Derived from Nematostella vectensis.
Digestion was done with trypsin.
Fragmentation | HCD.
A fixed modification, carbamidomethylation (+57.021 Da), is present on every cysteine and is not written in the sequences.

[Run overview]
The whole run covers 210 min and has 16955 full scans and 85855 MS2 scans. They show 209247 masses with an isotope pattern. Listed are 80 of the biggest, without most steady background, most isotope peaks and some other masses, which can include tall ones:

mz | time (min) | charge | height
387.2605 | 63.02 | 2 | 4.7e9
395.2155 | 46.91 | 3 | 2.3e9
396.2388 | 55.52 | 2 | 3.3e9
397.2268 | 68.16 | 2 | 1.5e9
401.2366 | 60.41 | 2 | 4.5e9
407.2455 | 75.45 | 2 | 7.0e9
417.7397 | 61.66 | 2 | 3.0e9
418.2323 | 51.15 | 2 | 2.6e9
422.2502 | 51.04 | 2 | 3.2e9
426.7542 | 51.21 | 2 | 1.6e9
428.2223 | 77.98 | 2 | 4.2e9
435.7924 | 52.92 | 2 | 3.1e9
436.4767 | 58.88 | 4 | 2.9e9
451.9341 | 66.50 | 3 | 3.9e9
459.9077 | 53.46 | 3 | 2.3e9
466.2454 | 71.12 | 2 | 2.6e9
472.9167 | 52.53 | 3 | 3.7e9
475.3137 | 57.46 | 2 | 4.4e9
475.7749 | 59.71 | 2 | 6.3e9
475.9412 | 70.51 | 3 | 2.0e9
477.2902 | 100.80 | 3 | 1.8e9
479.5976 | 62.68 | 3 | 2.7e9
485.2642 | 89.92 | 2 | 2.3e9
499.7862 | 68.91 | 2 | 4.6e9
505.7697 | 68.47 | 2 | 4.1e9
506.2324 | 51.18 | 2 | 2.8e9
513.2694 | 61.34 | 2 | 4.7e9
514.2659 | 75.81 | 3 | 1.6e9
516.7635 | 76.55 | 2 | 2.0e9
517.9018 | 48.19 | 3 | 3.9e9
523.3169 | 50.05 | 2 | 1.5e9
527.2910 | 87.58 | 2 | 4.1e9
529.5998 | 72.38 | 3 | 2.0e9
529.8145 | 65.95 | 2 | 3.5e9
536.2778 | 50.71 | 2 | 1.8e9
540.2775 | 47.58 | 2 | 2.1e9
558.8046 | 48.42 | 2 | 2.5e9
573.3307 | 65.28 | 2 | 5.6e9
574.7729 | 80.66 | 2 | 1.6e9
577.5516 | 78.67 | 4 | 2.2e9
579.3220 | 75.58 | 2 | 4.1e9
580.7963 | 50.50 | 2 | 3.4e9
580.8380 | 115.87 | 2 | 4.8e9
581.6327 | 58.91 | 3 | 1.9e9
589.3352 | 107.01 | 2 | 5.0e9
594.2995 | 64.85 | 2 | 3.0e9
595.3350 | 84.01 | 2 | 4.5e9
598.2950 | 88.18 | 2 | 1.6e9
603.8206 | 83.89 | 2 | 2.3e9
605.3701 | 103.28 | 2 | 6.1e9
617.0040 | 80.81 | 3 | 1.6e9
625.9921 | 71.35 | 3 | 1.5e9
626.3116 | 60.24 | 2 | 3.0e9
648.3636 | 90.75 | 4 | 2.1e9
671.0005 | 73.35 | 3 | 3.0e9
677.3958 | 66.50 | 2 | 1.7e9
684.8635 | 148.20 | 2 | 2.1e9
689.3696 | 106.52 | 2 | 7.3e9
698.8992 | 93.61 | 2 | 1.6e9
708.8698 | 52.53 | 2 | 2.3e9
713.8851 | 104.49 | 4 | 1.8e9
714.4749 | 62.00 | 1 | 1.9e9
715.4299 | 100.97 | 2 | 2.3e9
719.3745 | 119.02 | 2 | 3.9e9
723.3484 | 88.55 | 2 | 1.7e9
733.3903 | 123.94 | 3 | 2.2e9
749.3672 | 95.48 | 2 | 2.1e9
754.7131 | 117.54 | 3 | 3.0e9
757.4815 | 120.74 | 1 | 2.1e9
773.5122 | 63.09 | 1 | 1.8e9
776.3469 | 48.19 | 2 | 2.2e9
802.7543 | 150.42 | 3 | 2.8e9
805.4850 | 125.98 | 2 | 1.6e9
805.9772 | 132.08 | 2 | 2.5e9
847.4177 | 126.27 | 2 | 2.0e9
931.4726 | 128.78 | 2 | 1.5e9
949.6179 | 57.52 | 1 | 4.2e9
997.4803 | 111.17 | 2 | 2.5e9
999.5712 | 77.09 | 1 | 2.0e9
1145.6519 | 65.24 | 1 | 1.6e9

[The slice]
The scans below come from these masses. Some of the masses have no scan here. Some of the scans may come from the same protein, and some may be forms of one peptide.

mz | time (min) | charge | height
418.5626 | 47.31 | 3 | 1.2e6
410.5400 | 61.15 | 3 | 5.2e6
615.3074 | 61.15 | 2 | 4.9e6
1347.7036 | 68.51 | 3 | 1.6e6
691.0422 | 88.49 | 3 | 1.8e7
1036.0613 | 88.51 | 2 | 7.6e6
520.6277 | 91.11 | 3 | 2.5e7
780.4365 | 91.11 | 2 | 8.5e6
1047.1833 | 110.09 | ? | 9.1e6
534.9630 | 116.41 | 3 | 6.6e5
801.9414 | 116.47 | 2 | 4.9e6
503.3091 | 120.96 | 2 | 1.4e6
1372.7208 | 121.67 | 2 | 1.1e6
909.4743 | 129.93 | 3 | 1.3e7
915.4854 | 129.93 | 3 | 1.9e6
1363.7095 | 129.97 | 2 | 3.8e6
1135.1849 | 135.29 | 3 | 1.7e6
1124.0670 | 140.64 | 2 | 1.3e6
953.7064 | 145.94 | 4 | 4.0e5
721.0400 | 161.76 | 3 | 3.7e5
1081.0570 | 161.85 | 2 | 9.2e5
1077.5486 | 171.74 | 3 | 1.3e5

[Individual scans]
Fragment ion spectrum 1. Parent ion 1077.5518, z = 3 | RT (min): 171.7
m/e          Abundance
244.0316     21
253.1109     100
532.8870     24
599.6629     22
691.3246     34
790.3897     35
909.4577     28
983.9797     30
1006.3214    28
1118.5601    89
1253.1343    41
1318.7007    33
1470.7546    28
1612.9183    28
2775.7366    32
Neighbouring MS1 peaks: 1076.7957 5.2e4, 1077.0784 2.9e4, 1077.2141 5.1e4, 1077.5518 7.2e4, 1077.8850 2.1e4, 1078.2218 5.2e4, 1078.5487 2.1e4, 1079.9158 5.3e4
Suggested sequence: LVEFDEPYVLLLNSQGFFSQLVEQTGEK at M+1
Confidence: low, 60%
Fragment annotation: y6+ 691.3246, y7+ 790.3897, y10+ 1118.5601, b11+ 1318.7007

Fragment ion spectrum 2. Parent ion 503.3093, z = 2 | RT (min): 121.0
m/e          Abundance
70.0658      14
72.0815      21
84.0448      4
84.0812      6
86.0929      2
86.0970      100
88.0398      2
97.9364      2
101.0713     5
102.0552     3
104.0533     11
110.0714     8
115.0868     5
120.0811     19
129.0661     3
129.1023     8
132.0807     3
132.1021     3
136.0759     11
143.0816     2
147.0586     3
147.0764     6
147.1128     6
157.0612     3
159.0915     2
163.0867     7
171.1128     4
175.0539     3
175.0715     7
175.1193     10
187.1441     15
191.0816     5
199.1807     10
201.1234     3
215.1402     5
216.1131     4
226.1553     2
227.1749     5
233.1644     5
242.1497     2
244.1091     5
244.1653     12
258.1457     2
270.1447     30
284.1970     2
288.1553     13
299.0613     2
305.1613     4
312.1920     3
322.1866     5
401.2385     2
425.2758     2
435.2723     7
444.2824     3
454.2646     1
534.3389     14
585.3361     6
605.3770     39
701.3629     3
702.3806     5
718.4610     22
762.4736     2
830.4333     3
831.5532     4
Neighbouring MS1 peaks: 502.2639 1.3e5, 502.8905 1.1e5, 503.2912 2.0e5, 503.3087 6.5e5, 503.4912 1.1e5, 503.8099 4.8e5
Suggested sequence: SSLLAVLFR
Confidence: high, 99%
Fragment annotation: imm V 72.0815, imm L/I 86.0970, imm F 120.0811, a2+ 147.0764, b2-H2O+ 157.0612, int. AV 171.1128, b2+ 175.0715, y1+ 175.1193, int. LL-CO 199.1807, int. SL 201.1234, int. LL 227.1749, b3-H2O+ 270.1447, int. LAV 284.1970, b3+ 288.1553, y2-NH3+ 305.1613, y2+ 322.1866, b4+ 401.2385, y3+ 435.2723, b5-H2O+ 454.2646, y4+ 534.3389, y5+ 605.3770, y6+ 718.4610, y7+ 831.5532

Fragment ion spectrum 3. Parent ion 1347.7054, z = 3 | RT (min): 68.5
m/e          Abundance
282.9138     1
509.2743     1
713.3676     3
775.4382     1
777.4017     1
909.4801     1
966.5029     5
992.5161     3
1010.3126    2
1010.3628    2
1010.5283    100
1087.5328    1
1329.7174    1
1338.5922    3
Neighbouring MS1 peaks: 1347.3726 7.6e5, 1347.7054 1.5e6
Suggested sequence: LQVGISLIDPLQQN[Deamidated]QM[Oxidation]QPIFLWTSKCLRPPTLCK at M+1
Confidence: very low, 20%
Next best: LQ[Deamidated]VGISLIDPLQQNQM[Oxidation]QPIFLWTSKCLRPPTLCK at M+1 [very low, 5%]; LQVGISLIDPLQQNQM[Oxidation]QPIFLWTSKCLRPPTLCK at M+2 [very low, 5%]; LQVGISLIDPLQQNQ[Deamidated]M[Oxidation]QPIFLWTSKCLRPPTLCK at M+1 [very low, 5%]
Fragment annotation (first sequence): y16++ 1010.5283

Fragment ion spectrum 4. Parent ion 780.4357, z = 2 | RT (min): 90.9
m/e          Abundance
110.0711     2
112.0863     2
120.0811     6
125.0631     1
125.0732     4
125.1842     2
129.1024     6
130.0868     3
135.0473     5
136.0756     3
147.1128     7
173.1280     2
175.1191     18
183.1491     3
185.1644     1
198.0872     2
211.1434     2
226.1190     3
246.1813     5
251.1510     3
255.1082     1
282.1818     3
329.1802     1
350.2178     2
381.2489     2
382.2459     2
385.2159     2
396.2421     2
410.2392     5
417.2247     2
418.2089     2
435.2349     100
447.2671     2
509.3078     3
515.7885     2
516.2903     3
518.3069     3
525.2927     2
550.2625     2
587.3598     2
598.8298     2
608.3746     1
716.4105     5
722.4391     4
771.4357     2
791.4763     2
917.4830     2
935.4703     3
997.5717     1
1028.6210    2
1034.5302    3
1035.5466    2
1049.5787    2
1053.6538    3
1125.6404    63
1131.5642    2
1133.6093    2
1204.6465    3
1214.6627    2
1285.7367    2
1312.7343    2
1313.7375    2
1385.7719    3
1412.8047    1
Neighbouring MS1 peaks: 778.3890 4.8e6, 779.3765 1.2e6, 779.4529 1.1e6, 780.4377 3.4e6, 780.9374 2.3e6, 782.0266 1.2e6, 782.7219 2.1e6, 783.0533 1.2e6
Suggested sequence: GAPLAVVVFRDPYR
Confidence: high, 99%
Fragment annotation: imm R-NH3 112.0863, imm F 120.0811, imm Y 136.0756, y1+ 175.1191, int. PL-CO 183.1491, int. PL 211.1434, b3+ 226.1190, int. APL 282.1818, int. PLAV 381.2489, a5+ 382.2459, b5+ 410.2392, y3-H2O+ 417.2247, y3-NH3+ 418.2089, y3+ 435.2349, b6+ 509.3078, y4+ 550.2625, b7+ 608.3746, y12++ 716.4105, parent-H2O++ 771.4357, y7-NH3+ 935.4703, b11+ 1125.6404, y9-NH3+ 1133.6093, y10-NH3+ 1204.6465

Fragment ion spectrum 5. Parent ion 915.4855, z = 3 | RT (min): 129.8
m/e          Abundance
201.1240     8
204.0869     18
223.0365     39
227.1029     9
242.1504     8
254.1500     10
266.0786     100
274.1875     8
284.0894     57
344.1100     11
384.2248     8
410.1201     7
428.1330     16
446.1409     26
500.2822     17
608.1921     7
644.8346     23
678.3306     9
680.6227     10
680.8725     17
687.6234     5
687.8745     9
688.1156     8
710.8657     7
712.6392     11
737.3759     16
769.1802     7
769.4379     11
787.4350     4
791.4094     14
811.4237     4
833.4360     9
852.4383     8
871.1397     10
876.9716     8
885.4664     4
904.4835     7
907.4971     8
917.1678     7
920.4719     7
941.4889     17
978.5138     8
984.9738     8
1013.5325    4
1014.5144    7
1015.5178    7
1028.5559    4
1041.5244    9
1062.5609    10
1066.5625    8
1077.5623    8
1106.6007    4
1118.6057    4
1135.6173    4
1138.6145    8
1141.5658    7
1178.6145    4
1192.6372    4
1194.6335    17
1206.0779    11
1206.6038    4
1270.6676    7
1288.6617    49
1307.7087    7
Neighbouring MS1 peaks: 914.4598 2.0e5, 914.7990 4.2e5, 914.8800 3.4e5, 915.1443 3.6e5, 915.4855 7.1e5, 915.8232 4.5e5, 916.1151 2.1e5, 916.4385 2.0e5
Suggested sequence: AALQIGNCLPVGIM[Oxidation]PEGTIISSVEEK at M+2
Confidence: fairly high, 90%
Fragment annotation: int. PVG 254.1500, b4+ 384.2248, y12++ 644.8346, y6+ 678.3306, y7+ 791.4094, y8+ 904.4835, b9+ 941.4889, y10+ 1062.5609, b12+ 1194.6335, y12-H2O+ 1270.6676, y12+ 1288.6617, b13+ 1307.7087

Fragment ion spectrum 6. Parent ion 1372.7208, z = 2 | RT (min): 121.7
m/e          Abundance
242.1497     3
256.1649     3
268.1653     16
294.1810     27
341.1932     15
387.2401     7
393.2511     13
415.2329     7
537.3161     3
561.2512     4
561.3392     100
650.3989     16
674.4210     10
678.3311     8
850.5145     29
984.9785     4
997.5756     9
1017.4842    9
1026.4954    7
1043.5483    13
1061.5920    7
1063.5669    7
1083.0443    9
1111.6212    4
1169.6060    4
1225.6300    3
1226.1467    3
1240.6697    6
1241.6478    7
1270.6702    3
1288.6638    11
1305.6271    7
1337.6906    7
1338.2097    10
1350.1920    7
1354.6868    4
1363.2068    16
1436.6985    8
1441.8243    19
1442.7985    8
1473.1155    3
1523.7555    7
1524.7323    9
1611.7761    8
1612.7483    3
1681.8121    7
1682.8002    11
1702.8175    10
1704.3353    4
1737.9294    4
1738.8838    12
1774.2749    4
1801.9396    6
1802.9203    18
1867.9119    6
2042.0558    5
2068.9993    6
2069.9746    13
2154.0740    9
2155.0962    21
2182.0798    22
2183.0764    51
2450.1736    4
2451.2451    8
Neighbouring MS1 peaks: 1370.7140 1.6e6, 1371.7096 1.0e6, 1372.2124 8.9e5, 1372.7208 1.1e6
Suggested sequence: IITPPPPAGGGAVM[Oxidation]SEALQILSGYNFK
Confidence: low, 40%
Fragment annotation: y2+ 294.1810, b25+ 2451.2451

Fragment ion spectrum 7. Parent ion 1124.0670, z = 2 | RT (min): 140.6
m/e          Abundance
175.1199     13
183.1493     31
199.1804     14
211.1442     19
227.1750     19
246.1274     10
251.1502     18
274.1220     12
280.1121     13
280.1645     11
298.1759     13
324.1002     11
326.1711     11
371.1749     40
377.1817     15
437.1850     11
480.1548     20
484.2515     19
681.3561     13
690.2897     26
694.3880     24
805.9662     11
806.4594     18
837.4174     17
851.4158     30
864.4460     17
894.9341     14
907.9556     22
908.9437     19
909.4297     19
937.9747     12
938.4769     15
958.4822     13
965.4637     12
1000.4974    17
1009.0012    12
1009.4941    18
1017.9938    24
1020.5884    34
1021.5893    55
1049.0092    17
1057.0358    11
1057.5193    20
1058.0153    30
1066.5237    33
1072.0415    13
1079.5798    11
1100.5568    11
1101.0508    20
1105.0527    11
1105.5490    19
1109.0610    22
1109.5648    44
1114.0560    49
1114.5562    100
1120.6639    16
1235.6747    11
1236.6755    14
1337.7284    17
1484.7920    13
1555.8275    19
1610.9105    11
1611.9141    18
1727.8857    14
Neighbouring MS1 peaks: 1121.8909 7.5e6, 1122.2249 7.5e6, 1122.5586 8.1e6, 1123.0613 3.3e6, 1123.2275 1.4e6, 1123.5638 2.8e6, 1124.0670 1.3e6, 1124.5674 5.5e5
Suggested sequence: LPDGIETELAEKGSNFSVGQR
Confidence: very low, 25%
Fragment annotation: y1+ 175.1199, a2+ 183.1493, b2+ 211.1442, a3+ 298.1759, b3+ 326.1711, b16++ 851.4158, b17++ 894.9341, y10+ 1079.5798

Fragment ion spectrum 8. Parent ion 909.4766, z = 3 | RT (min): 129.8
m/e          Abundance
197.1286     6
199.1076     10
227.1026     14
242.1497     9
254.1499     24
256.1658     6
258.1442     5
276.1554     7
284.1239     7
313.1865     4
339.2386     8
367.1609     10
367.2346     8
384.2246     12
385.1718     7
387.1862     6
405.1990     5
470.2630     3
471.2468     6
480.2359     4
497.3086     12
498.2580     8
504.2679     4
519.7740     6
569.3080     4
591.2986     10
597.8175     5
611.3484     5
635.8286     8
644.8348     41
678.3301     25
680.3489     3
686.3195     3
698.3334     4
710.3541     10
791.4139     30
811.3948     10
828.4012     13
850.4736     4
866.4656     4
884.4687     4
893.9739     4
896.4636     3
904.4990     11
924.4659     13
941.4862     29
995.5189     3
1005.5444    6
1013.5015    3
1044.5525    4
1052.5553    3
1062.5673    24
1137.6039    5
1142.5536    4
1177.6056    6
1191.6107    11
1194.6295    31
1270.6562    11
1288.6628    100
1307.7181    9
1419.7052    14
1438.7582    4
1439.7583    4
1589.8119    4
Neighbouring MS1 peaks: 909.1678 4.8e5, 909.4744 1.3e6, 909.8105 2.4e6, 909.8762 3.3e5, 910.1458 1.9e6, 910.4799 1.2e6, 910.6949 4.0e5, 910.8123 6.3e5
Suggested sequence: AALQIGNCLPVGIMPEGTIISSVEEK
Confidence: high, 99%
Fragment annotation: int. PV 197.1286, int. PE-CO 199.1076, int. PE 227.1026, int. LQ 242.1497, int. PVG 254.1499, b3+ 256.1658, y2-H2O+ 258.1442, y2+ 276.1554, int. PEG 284.1239, int. ALQ 313.1865, int. LPVG 367.2346, b4+ 384.2246, int. PEGT 385.1718, y3-H2O+ 387.1862, y3+ 405.1990, b5+ 497.3086, int. PEGTI 498.2580, y4+ 504.2679, y5+ 591.2986, y12-H2O++ 635.8286, y12++ 644.8348, y6+ 678.3301, y13++ 710.3541, y7+ 791.4139, b8+ 828.4012, y17-H2O++ 884.4687, y8+ 904.4990, b9-NH3+ 924.4659, b9+ 941.4862, y9+ 1005.5444, y10-H2O+ 1044.5525, y10+ 1062.5673, b11+ 1137.6039, b12-NH3+ 1177.6056, y11+ 1191.6107, b12+ 1194.6295, y12-H2O+ 1270.6562, y12+ 1288.6628, b13+ 1307.7181, y13+ 1419.7052, b14+ 1438.7582, b14+ M+1 1439.7583, y15+ 1589.8119

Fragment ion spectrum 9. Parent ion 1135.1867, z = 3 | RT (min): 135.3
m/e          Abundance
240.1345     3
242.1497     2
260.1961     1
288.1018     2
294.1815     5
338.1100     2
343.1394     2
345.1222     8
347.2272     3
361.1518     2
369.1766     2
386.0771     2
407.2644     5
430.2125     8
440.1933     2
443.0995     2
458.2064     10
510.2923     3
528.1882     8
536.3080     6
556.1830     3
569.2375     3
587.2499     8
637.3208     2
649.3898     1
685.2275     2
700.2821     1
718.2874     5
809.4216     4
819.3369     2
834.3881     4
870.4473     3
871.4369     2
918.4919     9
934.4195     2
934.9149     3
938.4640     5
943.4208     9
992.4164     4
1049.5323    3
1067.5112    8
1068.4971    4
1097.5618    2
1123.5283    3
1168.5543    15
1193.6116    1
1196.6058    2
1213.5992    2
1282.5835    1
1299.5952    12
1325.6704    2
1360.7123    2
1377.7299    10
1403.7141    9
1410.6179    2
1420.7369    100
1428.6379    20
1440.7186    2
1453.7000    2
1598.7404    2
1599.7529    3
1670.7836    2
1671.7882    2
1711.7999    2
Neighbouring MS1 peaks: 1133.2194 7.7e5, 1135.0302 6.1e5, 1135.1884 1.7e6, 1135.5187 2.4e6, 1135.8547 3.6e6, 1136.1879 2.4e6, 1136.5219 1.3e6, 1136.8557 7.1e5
Suggested sequence: SSWVMTCAYAPSGSFVACGGLDNICSIYSLK at M+2
Confidence: fairly high, 90%
Fragment annotation: y2+ 260.1961, b3-H2O+ 343.1394, y3+ 347.2272, b3+ 361.1518, y4+ 510.2923, y7+ 870.4473, y9+ 1097.5618, y11+ 1325.6704, y14+ 1599.7529, y15+ 1670.7836, y15+ M+1 1671.7882

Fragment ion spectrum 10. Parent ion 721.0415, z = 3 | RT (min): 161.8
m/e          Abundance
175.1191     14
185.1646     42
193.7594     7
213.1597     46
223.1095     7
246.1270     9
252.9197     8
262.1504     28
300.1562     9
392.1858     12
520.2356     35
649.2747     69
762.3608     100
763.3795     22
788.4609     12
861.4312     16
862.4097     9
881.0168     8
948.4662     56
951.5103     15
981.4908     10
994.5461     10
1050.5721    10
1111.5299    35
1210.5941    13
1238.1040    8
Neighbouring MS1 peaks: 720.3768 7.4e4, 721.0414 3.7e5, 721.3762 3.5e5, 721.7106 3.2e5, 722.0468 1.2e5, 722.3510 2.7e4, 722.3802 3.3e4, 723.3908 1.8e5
Suggested sequence: VLLADLYYVYSVLEEESR
Confidence: high, 99%
Fragment annotation: y1+ 175.1191, a2+ 185.1646, b2+ 213.1597, y2+ 262.1504, int. LAD 300.1562, y4+ 520.2356, y5+ 649.2747, y6+ 762.3608, b7+ 788.4609, y7+ 861.4312, y8+ 948.4662, b8+ 951.5103, y9+ 1111.5299, y10+ 1210.5941

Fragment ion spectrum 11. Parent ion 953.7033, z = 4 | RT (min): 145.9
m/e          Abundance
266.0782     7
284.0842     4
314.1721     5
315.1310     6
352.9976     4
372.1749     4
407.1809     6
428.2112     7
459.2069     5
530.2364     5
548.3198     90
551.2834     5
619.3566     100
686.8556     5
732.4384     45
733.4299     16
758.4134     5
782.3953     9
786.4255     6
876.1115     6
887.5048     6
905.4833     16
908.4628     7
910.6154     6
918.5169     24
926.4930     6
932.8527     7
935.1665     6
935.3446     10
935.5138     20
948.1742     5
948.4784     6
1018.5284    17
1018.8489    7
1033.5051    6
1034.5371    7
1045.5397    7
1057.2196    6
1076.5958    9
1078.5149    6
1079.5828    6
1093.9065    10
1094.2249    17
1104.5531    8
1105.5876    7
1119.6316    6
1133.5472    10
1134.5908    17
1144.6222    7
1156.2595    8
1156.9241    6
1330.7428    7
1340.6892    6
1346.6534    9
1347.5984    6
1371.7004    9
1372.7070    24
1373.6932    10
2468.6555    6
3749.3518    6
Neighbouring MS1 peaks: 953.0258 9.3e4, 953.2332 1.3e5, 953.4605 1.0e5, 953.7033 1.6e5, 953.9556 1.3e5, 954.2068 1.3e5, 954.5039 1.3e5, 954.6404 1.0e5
Suggested sequence: LEESLMCGLVDGELPN[Deamidated]DKDLVTSCTDWLAPYLR at M+1
Confidence: low, 45%
Next best: LEESLMCGLVDGELPNDKDLVTSCTDWLAPYLR at M+2 [very low, 15%]
Fragment annotation (first sequence): b3+ 372.1749, b4+ 459.2069, y4+ 548.3198, y5+ 619.3566, y6+ 732.4384, y7+ 918.5169, y9+ 1134.5908

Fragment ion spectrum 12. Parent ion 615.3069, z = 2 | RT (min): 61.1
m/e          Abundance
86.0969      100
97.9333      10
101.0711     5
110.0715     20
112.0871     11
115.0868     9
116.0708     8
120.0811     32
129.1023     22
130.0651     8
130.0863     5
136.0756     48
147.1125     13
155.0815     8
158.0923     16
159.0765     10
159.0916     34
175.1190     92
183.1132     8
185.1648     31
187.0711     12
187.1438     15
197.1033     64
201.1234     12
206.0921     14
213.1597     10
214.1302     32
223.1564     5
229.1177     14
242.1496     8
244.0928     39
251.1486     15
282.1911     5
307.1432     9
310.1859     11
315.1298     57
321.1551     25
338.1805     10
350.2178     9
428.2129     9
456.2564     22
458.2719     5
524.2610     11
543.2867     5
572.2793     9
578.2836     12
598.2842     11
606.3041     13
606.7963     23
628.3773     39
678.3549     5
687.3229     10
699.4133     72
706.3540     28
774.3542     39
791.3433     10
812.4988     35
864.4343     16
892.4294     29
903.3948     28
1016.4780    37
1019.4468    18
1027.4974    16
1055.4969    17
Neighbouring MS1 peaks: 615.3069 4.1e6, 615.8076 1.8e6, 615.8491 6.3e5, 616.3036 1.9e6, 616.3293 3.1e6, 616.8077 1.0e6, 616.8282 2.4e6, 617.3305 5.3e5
Suggested sequence: GRIESYWYR
Confidence: high, 99%
Fragment annotation: imm L/I 86.0969, imm R-NH3 112.0871, imm Y 136.0756, y1-NH3+ 158.0923, imm W 159.0916, y1+ 175.1190, b2-NH3+ 197.1033, b2+ 214.1302, b3-NH3+ 310.1859, y2-NH3+ 321.1551, y2+ 338.1805, b4+ 456.2564, y3+ 524.2610, b5+ 543.2867, y8-NH3++ 578.2836, parent-H2O++ 606.3041, parent-NH3++ 606.7963, a6+ 678.3549, y4+ 687.3229, b6+ 706.3540, y5+ 774.3542, a7+ 864.4343, b7+ 892.4294, y6+ 903.3948, y7+ 1016.4780, a8+ 1027.4974, b8+ 1055.4969

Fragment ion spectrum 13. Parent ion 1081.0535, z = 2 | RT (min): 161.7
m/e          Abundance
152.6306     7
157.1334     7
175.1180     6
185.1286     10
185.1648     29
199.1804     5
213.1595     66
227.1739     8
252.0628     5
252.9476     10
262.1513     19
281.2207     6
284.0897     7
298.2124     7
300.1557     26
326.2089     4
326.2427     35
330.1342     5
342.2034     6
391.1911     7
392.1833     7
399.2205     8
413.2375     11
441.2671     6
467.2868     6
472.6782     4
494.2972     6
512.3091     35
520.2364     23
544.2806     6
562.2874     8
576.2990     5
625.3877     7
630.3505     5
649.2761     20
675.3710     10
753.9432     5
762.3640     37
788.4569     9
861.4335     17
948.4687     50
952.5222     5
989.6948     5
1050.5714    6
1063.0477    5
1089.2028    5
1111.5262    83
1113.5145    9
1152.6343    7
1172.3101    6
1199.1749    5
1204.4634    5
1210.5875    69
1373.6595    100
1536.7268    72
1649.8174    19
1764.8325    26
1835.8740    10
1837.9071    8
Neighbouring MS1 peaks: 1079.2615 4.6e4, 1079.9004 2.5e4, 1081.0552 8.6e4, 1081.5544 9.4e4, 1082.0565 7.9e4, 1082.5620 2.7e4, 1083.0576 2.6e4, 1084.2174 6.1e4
The same neutral mass as scan 10, at another charge and at about the same time. Shared peaks include that scan's y2+, y4+, y5+, y6+, y7+, y8+, y9+ and y10+.
Suggested sequence: VLLADLYYVYSVLEEESR
Confidence: high, 99%
Fragment annotation: int. LA-CO 157.1334, y1+ 175.1180, int. LA 185.1286, a2+ 185.1648, int. LL-CO 199.1804, b2+ 213.1595, int. LL 227.1739, y2+ 262.1513, int. LLA 298.2124, int. LAD 300.1557, b3+ 326.2427, int. VLE 342.2034, y3+ 391.1911, int. DLY 392.1833, int. LLAD 413.2375, b5-H2O+ 494.2972, b5+ 512.3091, y4+ 520.2364, b6+ 625.3877, y5+ 649.2761, y6+ 762.3640, b7+ 788.4569, y7+ 861.4335, y8+ 948.4687, y9+ 1111.5262, y10+ 1210.5875, y11+ 1373.6595, y12+ 1536.7268, y13+ 1649.8174, y14+ 1764.8325, y15+ 1835.8740

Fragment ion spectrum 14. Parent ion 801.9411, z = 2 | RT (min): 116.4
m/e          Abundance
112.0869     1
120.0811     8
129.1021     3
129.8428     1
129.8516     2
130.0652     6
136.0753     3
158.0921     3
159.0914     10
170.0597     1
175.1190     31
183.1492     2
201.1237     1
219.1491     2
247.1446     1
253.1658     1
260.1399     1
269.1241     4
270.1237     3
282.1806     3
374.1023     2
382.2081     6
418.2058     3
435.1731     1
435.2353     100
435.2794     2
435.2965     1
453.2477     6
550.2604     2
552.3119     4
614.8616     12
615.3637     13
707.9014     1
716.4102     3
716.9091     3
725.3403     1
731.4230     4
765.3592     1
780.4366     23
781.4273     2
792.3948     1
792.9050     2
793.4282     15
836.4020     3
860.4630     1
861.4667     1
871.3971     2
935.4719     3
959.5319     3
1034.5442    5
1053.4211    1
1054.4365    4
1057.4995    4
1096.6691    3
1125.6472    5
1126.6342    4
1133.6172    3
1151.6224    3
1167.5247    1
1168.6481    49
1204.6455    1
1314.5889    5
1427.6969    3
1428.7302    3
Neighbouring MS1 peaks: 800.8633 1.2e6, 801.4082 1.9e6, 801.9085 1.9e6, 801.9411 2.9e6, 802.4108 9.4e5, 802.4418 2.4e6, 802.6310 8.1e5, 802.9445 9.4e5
Relative to scan 4, the neutral mass is about 43.01 Da heavier. Shared peaks include scan 4's y1+, y3+, y4+ and y12++. Moved by the same mass: that scan's b3+ to 269.1241, b5+ to 453.2477, b6+ to 552.3119, b11+ to 1168.6481.
Suggested sequence: [Carbamyl]-GAPLAVVVFRDPYR
Confidence: fairly high, 90%
Fragment annotation: imm R-NH3 112.0869, imm F 120.0811, imm Y 136.0753, y1-NH3+ 158.0921, y1+ 175.1190, int. VF-CO 219.1491, int. VF 247.1446, b3+ 269.1241, int. APL 282.1806, b4+ 382.2081, y3-NH3+ 418.2058, y3+ 435.2353, b5+ 453.2477, y4+ 550.2604, b6+ 552.3119, y12-NH3++ 707.9014, y12++ 716.4102, y12++ M+1 716.9091, parent-NH3++ 793.4282, y6-NH3+ 836.4020, y7-NH3+ 935.4719, y8-NH3+ 1034.5442, y9-NH3+ 1133.6172, b11-NH3+ 1151.6224, b11+ 1168.6481, y10-NH3+ 1204.6455

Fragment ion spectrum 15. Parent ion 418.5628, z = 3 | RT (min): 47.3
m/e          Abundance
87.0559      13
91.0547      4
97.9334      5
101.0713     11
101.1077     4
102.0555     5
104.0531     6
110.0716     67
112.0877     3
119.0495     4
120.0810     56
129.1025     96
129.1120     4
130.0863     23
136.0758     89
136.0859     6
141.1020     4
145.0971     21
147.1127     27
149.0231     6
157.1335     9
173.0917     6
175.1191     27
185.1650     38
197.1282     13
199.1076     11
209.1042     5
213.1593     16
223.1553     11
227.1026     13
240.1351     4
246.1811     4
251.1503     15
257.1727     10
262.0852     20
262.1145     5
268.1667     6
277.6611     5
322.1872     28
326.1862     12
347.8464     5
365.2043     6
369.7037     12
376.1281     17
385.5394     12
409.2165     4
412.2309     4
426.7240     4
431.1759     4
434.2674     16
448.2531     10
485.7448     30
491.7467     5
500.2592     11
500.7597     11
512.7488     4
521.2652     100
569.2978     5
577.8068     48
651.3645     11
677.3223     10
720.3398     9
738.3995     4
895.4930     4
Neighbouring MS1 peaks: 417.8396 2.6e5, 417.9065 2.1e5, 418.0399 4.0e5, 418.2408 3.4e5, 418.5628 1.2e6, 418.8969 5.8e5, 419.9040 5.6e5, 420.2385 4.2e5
Suggested sequence: VLAHRPEEFR
Confidence: high, 99%
Fragment annotation: imm E 102.0555, imm H 110.0716, imm R-NH3 112.0877, imm F 120.0810, imm R 129.1120, y1+ 175.1191, a2+ 185.1650, int. PE-CO 199.1076, int. AH 209.1042, b2+ 213.1593, int. PE 227.1026, y2+ 322.1872, y8+++ 347.8464, int. AHR 365.2043, y9+++ 385.5394, y7++ 485.7448, y8-NH3++ 512.7488, y8++ 521.2652, y9-NH3++ 569.2978, y9++ 577.8068, y5+ 677.3223

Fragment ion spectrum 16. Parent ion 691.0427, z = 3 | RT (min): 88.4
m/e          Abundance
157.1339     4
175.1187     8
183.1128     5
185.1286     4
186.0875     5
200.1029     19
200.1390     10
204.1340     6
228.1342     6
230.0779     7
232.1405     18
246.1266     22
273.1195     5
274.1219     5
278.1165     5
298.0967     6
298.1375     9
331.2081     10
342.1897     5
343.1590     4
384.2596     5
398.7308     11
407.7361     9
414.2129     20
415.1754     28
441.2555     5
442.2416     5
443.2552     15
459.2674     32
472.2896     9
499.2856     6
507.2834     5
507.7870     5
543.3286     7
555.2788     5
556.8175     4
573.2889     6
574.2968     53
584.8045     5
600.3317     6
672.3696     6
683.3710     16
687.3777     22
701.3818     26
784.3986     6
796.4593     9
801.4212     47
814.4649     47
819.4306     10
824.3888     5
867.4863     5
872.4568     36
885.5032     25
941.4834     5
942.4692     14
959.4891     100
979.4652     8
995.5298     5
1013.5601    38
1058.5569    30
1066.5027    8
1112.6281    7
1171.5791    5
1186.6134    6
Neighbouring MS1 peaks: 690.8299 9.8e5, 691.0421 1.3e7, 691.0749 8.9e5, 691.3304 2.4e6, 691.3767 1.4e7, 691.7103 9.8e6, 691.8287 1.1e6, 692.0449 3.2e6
Suggested sequence: KIAADTTLAQVSANIDQVGR
Confidence: high, 99%
Fragment annotation: int. IA-CO 157.1339, y1+ 175.1187, int. IA 185.1286, int. AN 186.0875, int. AQ 200.1029, int. QV-CO 200.1390, int. QV 228.1342, y2+ 232.1405, int. SAN 273.1195, y3+ 331.2081, b7-H2O++ 342.1897, int. NID 343.1590, b4+ 384.2596, b8-H2O++ 398.7308, b8++ 407.7361, y4-H2O+ 441.2555, y4-NH3+ 442.2416, b9++ 443.2552, y4+ 459.2674, b5+ 499.2856, b10++ 507.2834, b10++ M+1 507.7870, b11++ 556.8175, y5+ 574.2968, y11-H2O++ 584.8045, b6+ 600.3317, b7-H2O+ 683.3710, y6+ 687.3777, b7+ 701.3818, y7-NH3+ 784.3986, b8-H2O+ 796.4593, y7+ 801.4212, b8+ 814.4649, b9-H2O+ 867.4863, y8+ 872.4568, b9+ 885.5032, y9-H2O+ 941.4834, y9-NH3+ 942.4692, y9+ 959.4891, b10+ 1013.5601, y10+ 1058.5569, b11+ 1112.6281, y11+ 1186.6134

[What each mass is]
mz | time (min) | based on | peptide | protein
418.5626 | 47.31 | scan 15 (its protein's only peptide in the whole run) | VLAHRPEEFR | Carboxymuconolactone decarboxylase-like domain-containing protein (A7SVC5) (rests on one peptide)
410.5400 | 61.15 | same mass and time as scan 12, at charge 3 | GRIESYWYR | heme oxygenase (biliverdin-producing) (A7SFB7)
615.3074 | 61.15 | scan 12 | GRIESYWYR | heme oxygenase (biliverdin-producing) (A7SFB7)
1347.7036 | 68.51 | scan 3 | LQVGISLIDPLQQN[Deamidated]QM[Oxidation]QPIFLWTSKCLRPPTLCK at M+1 (only a guess) | Uncharacterized protein (A7SD34), if the peptide is right
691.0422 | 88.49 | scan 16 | KIAADTTLAQVSANIDQVGR | Uncharacterized protein (A7S5Z1)
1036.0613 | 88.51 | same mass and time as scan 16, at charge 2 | KIAADTTLAQVSANIDQVGR | Uncharacterized protein (A7S5Z1)
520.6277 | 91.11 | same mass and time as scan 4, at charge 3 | GAPLAVVVFRDPYR | Large ribosomal subunit protein uL2 (A7S5T9)
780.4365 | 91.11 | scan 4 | GAPLAVVVFRDPYR | Large ribosomal subunit protein uL2 (A7S5T9)
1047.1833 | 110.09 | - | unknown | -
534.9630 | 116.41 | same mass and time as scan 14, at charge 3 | [Carbamyl]-GAPLAVVVFRDPYR | Large ribosomal subunit protein uL2 (A7S5T9)
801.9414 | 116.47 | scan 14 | [Carbamyl]-GAPLAVVVFRDPYR | Large ribosomal subunit protein uL2 (A7S5T9)
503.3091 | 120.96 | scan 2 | SSLLAVLFR | a variant or close relative of Uncharacterized protein (A7SD34)
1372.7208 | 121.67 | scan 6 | IITPPPPAGGGAVM[Oxidation]SEALQILSGYNFK (only a guess) | -
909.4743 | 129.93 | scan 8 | AALQIGNCLPVGIMPEGTIISSVEEK | Large ribosomal subunit protein uL2 (A7S5T9)
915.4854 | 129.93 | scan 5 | AALQIGNCLPVGIM[Oxidation]PEGTIISSVEEK at M+2 | Large ribosomal subunit protein uL2 (A7S5T9)
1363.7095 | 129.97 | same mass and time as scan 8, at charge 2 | AALQIGNCLPVGIMPEGTIISSVEEK | Large ribosomal subunit protein uL2 (A7S5T9)
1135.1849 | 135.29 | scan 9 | SSWVMTCAYAPSGSFVACGGLDNICSIYSLK at M+2 | Uncharacterized protein (A7S5Z1)
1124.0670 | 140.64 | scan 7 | LPDGIETELAEKGSNFSVGQR (only a guess) | Uncharacterized protein (A7SD34), if the peptide is right
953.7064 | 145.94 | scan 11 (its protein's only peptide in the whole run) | LEESLMCGLVDGELPN[Deamidated]DKDLVTSCTDWLAPYLR at M+1 (only a guess) | Ethylmalonyl-CoA decarboxylase (A7SJU2), if the peptide is right (rests on one peptide)
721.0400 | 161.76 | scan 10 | VLLADLYYVYSVLEEESR | heme oxygenase (biliverdin-producing) (A7SFB7)
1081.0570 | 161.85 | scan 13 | VLLADLYYVYSVLEEESR | heme oxygenase (biliverdin-producing) (A7SFB7)
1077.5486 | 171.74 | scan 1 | LVEFDEPYVLLLNSQGFFSQLVEQTGEK at M+1 (uncertain) | Uncharacterized protein (A7SD34), if the peptide is right

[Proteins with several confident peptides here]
- Scans 4, 5, 8 and 14: 2 peptides of Large ribosomal subunit protein uL2 (NEMVEDRAFT_v1g234970, A7S5T9). These scans cover residues 55-68 and 94-119 of its 260 residues.
- Scans 9 and 16: 2 peptides of Uncharacterized protein (NEMVEDRAFT_v1g105798, A7S5Z1). These scans cover residues 23-42 and 97-127 of its 340 residues.
- Scans 10, 12 and 13: 2 peptides of heme oxygenase (biliverdin-producing) (NEMVEDRAFT_v1g25425, A7SFB7). These scans cover residues 28-54 of its 206 residues.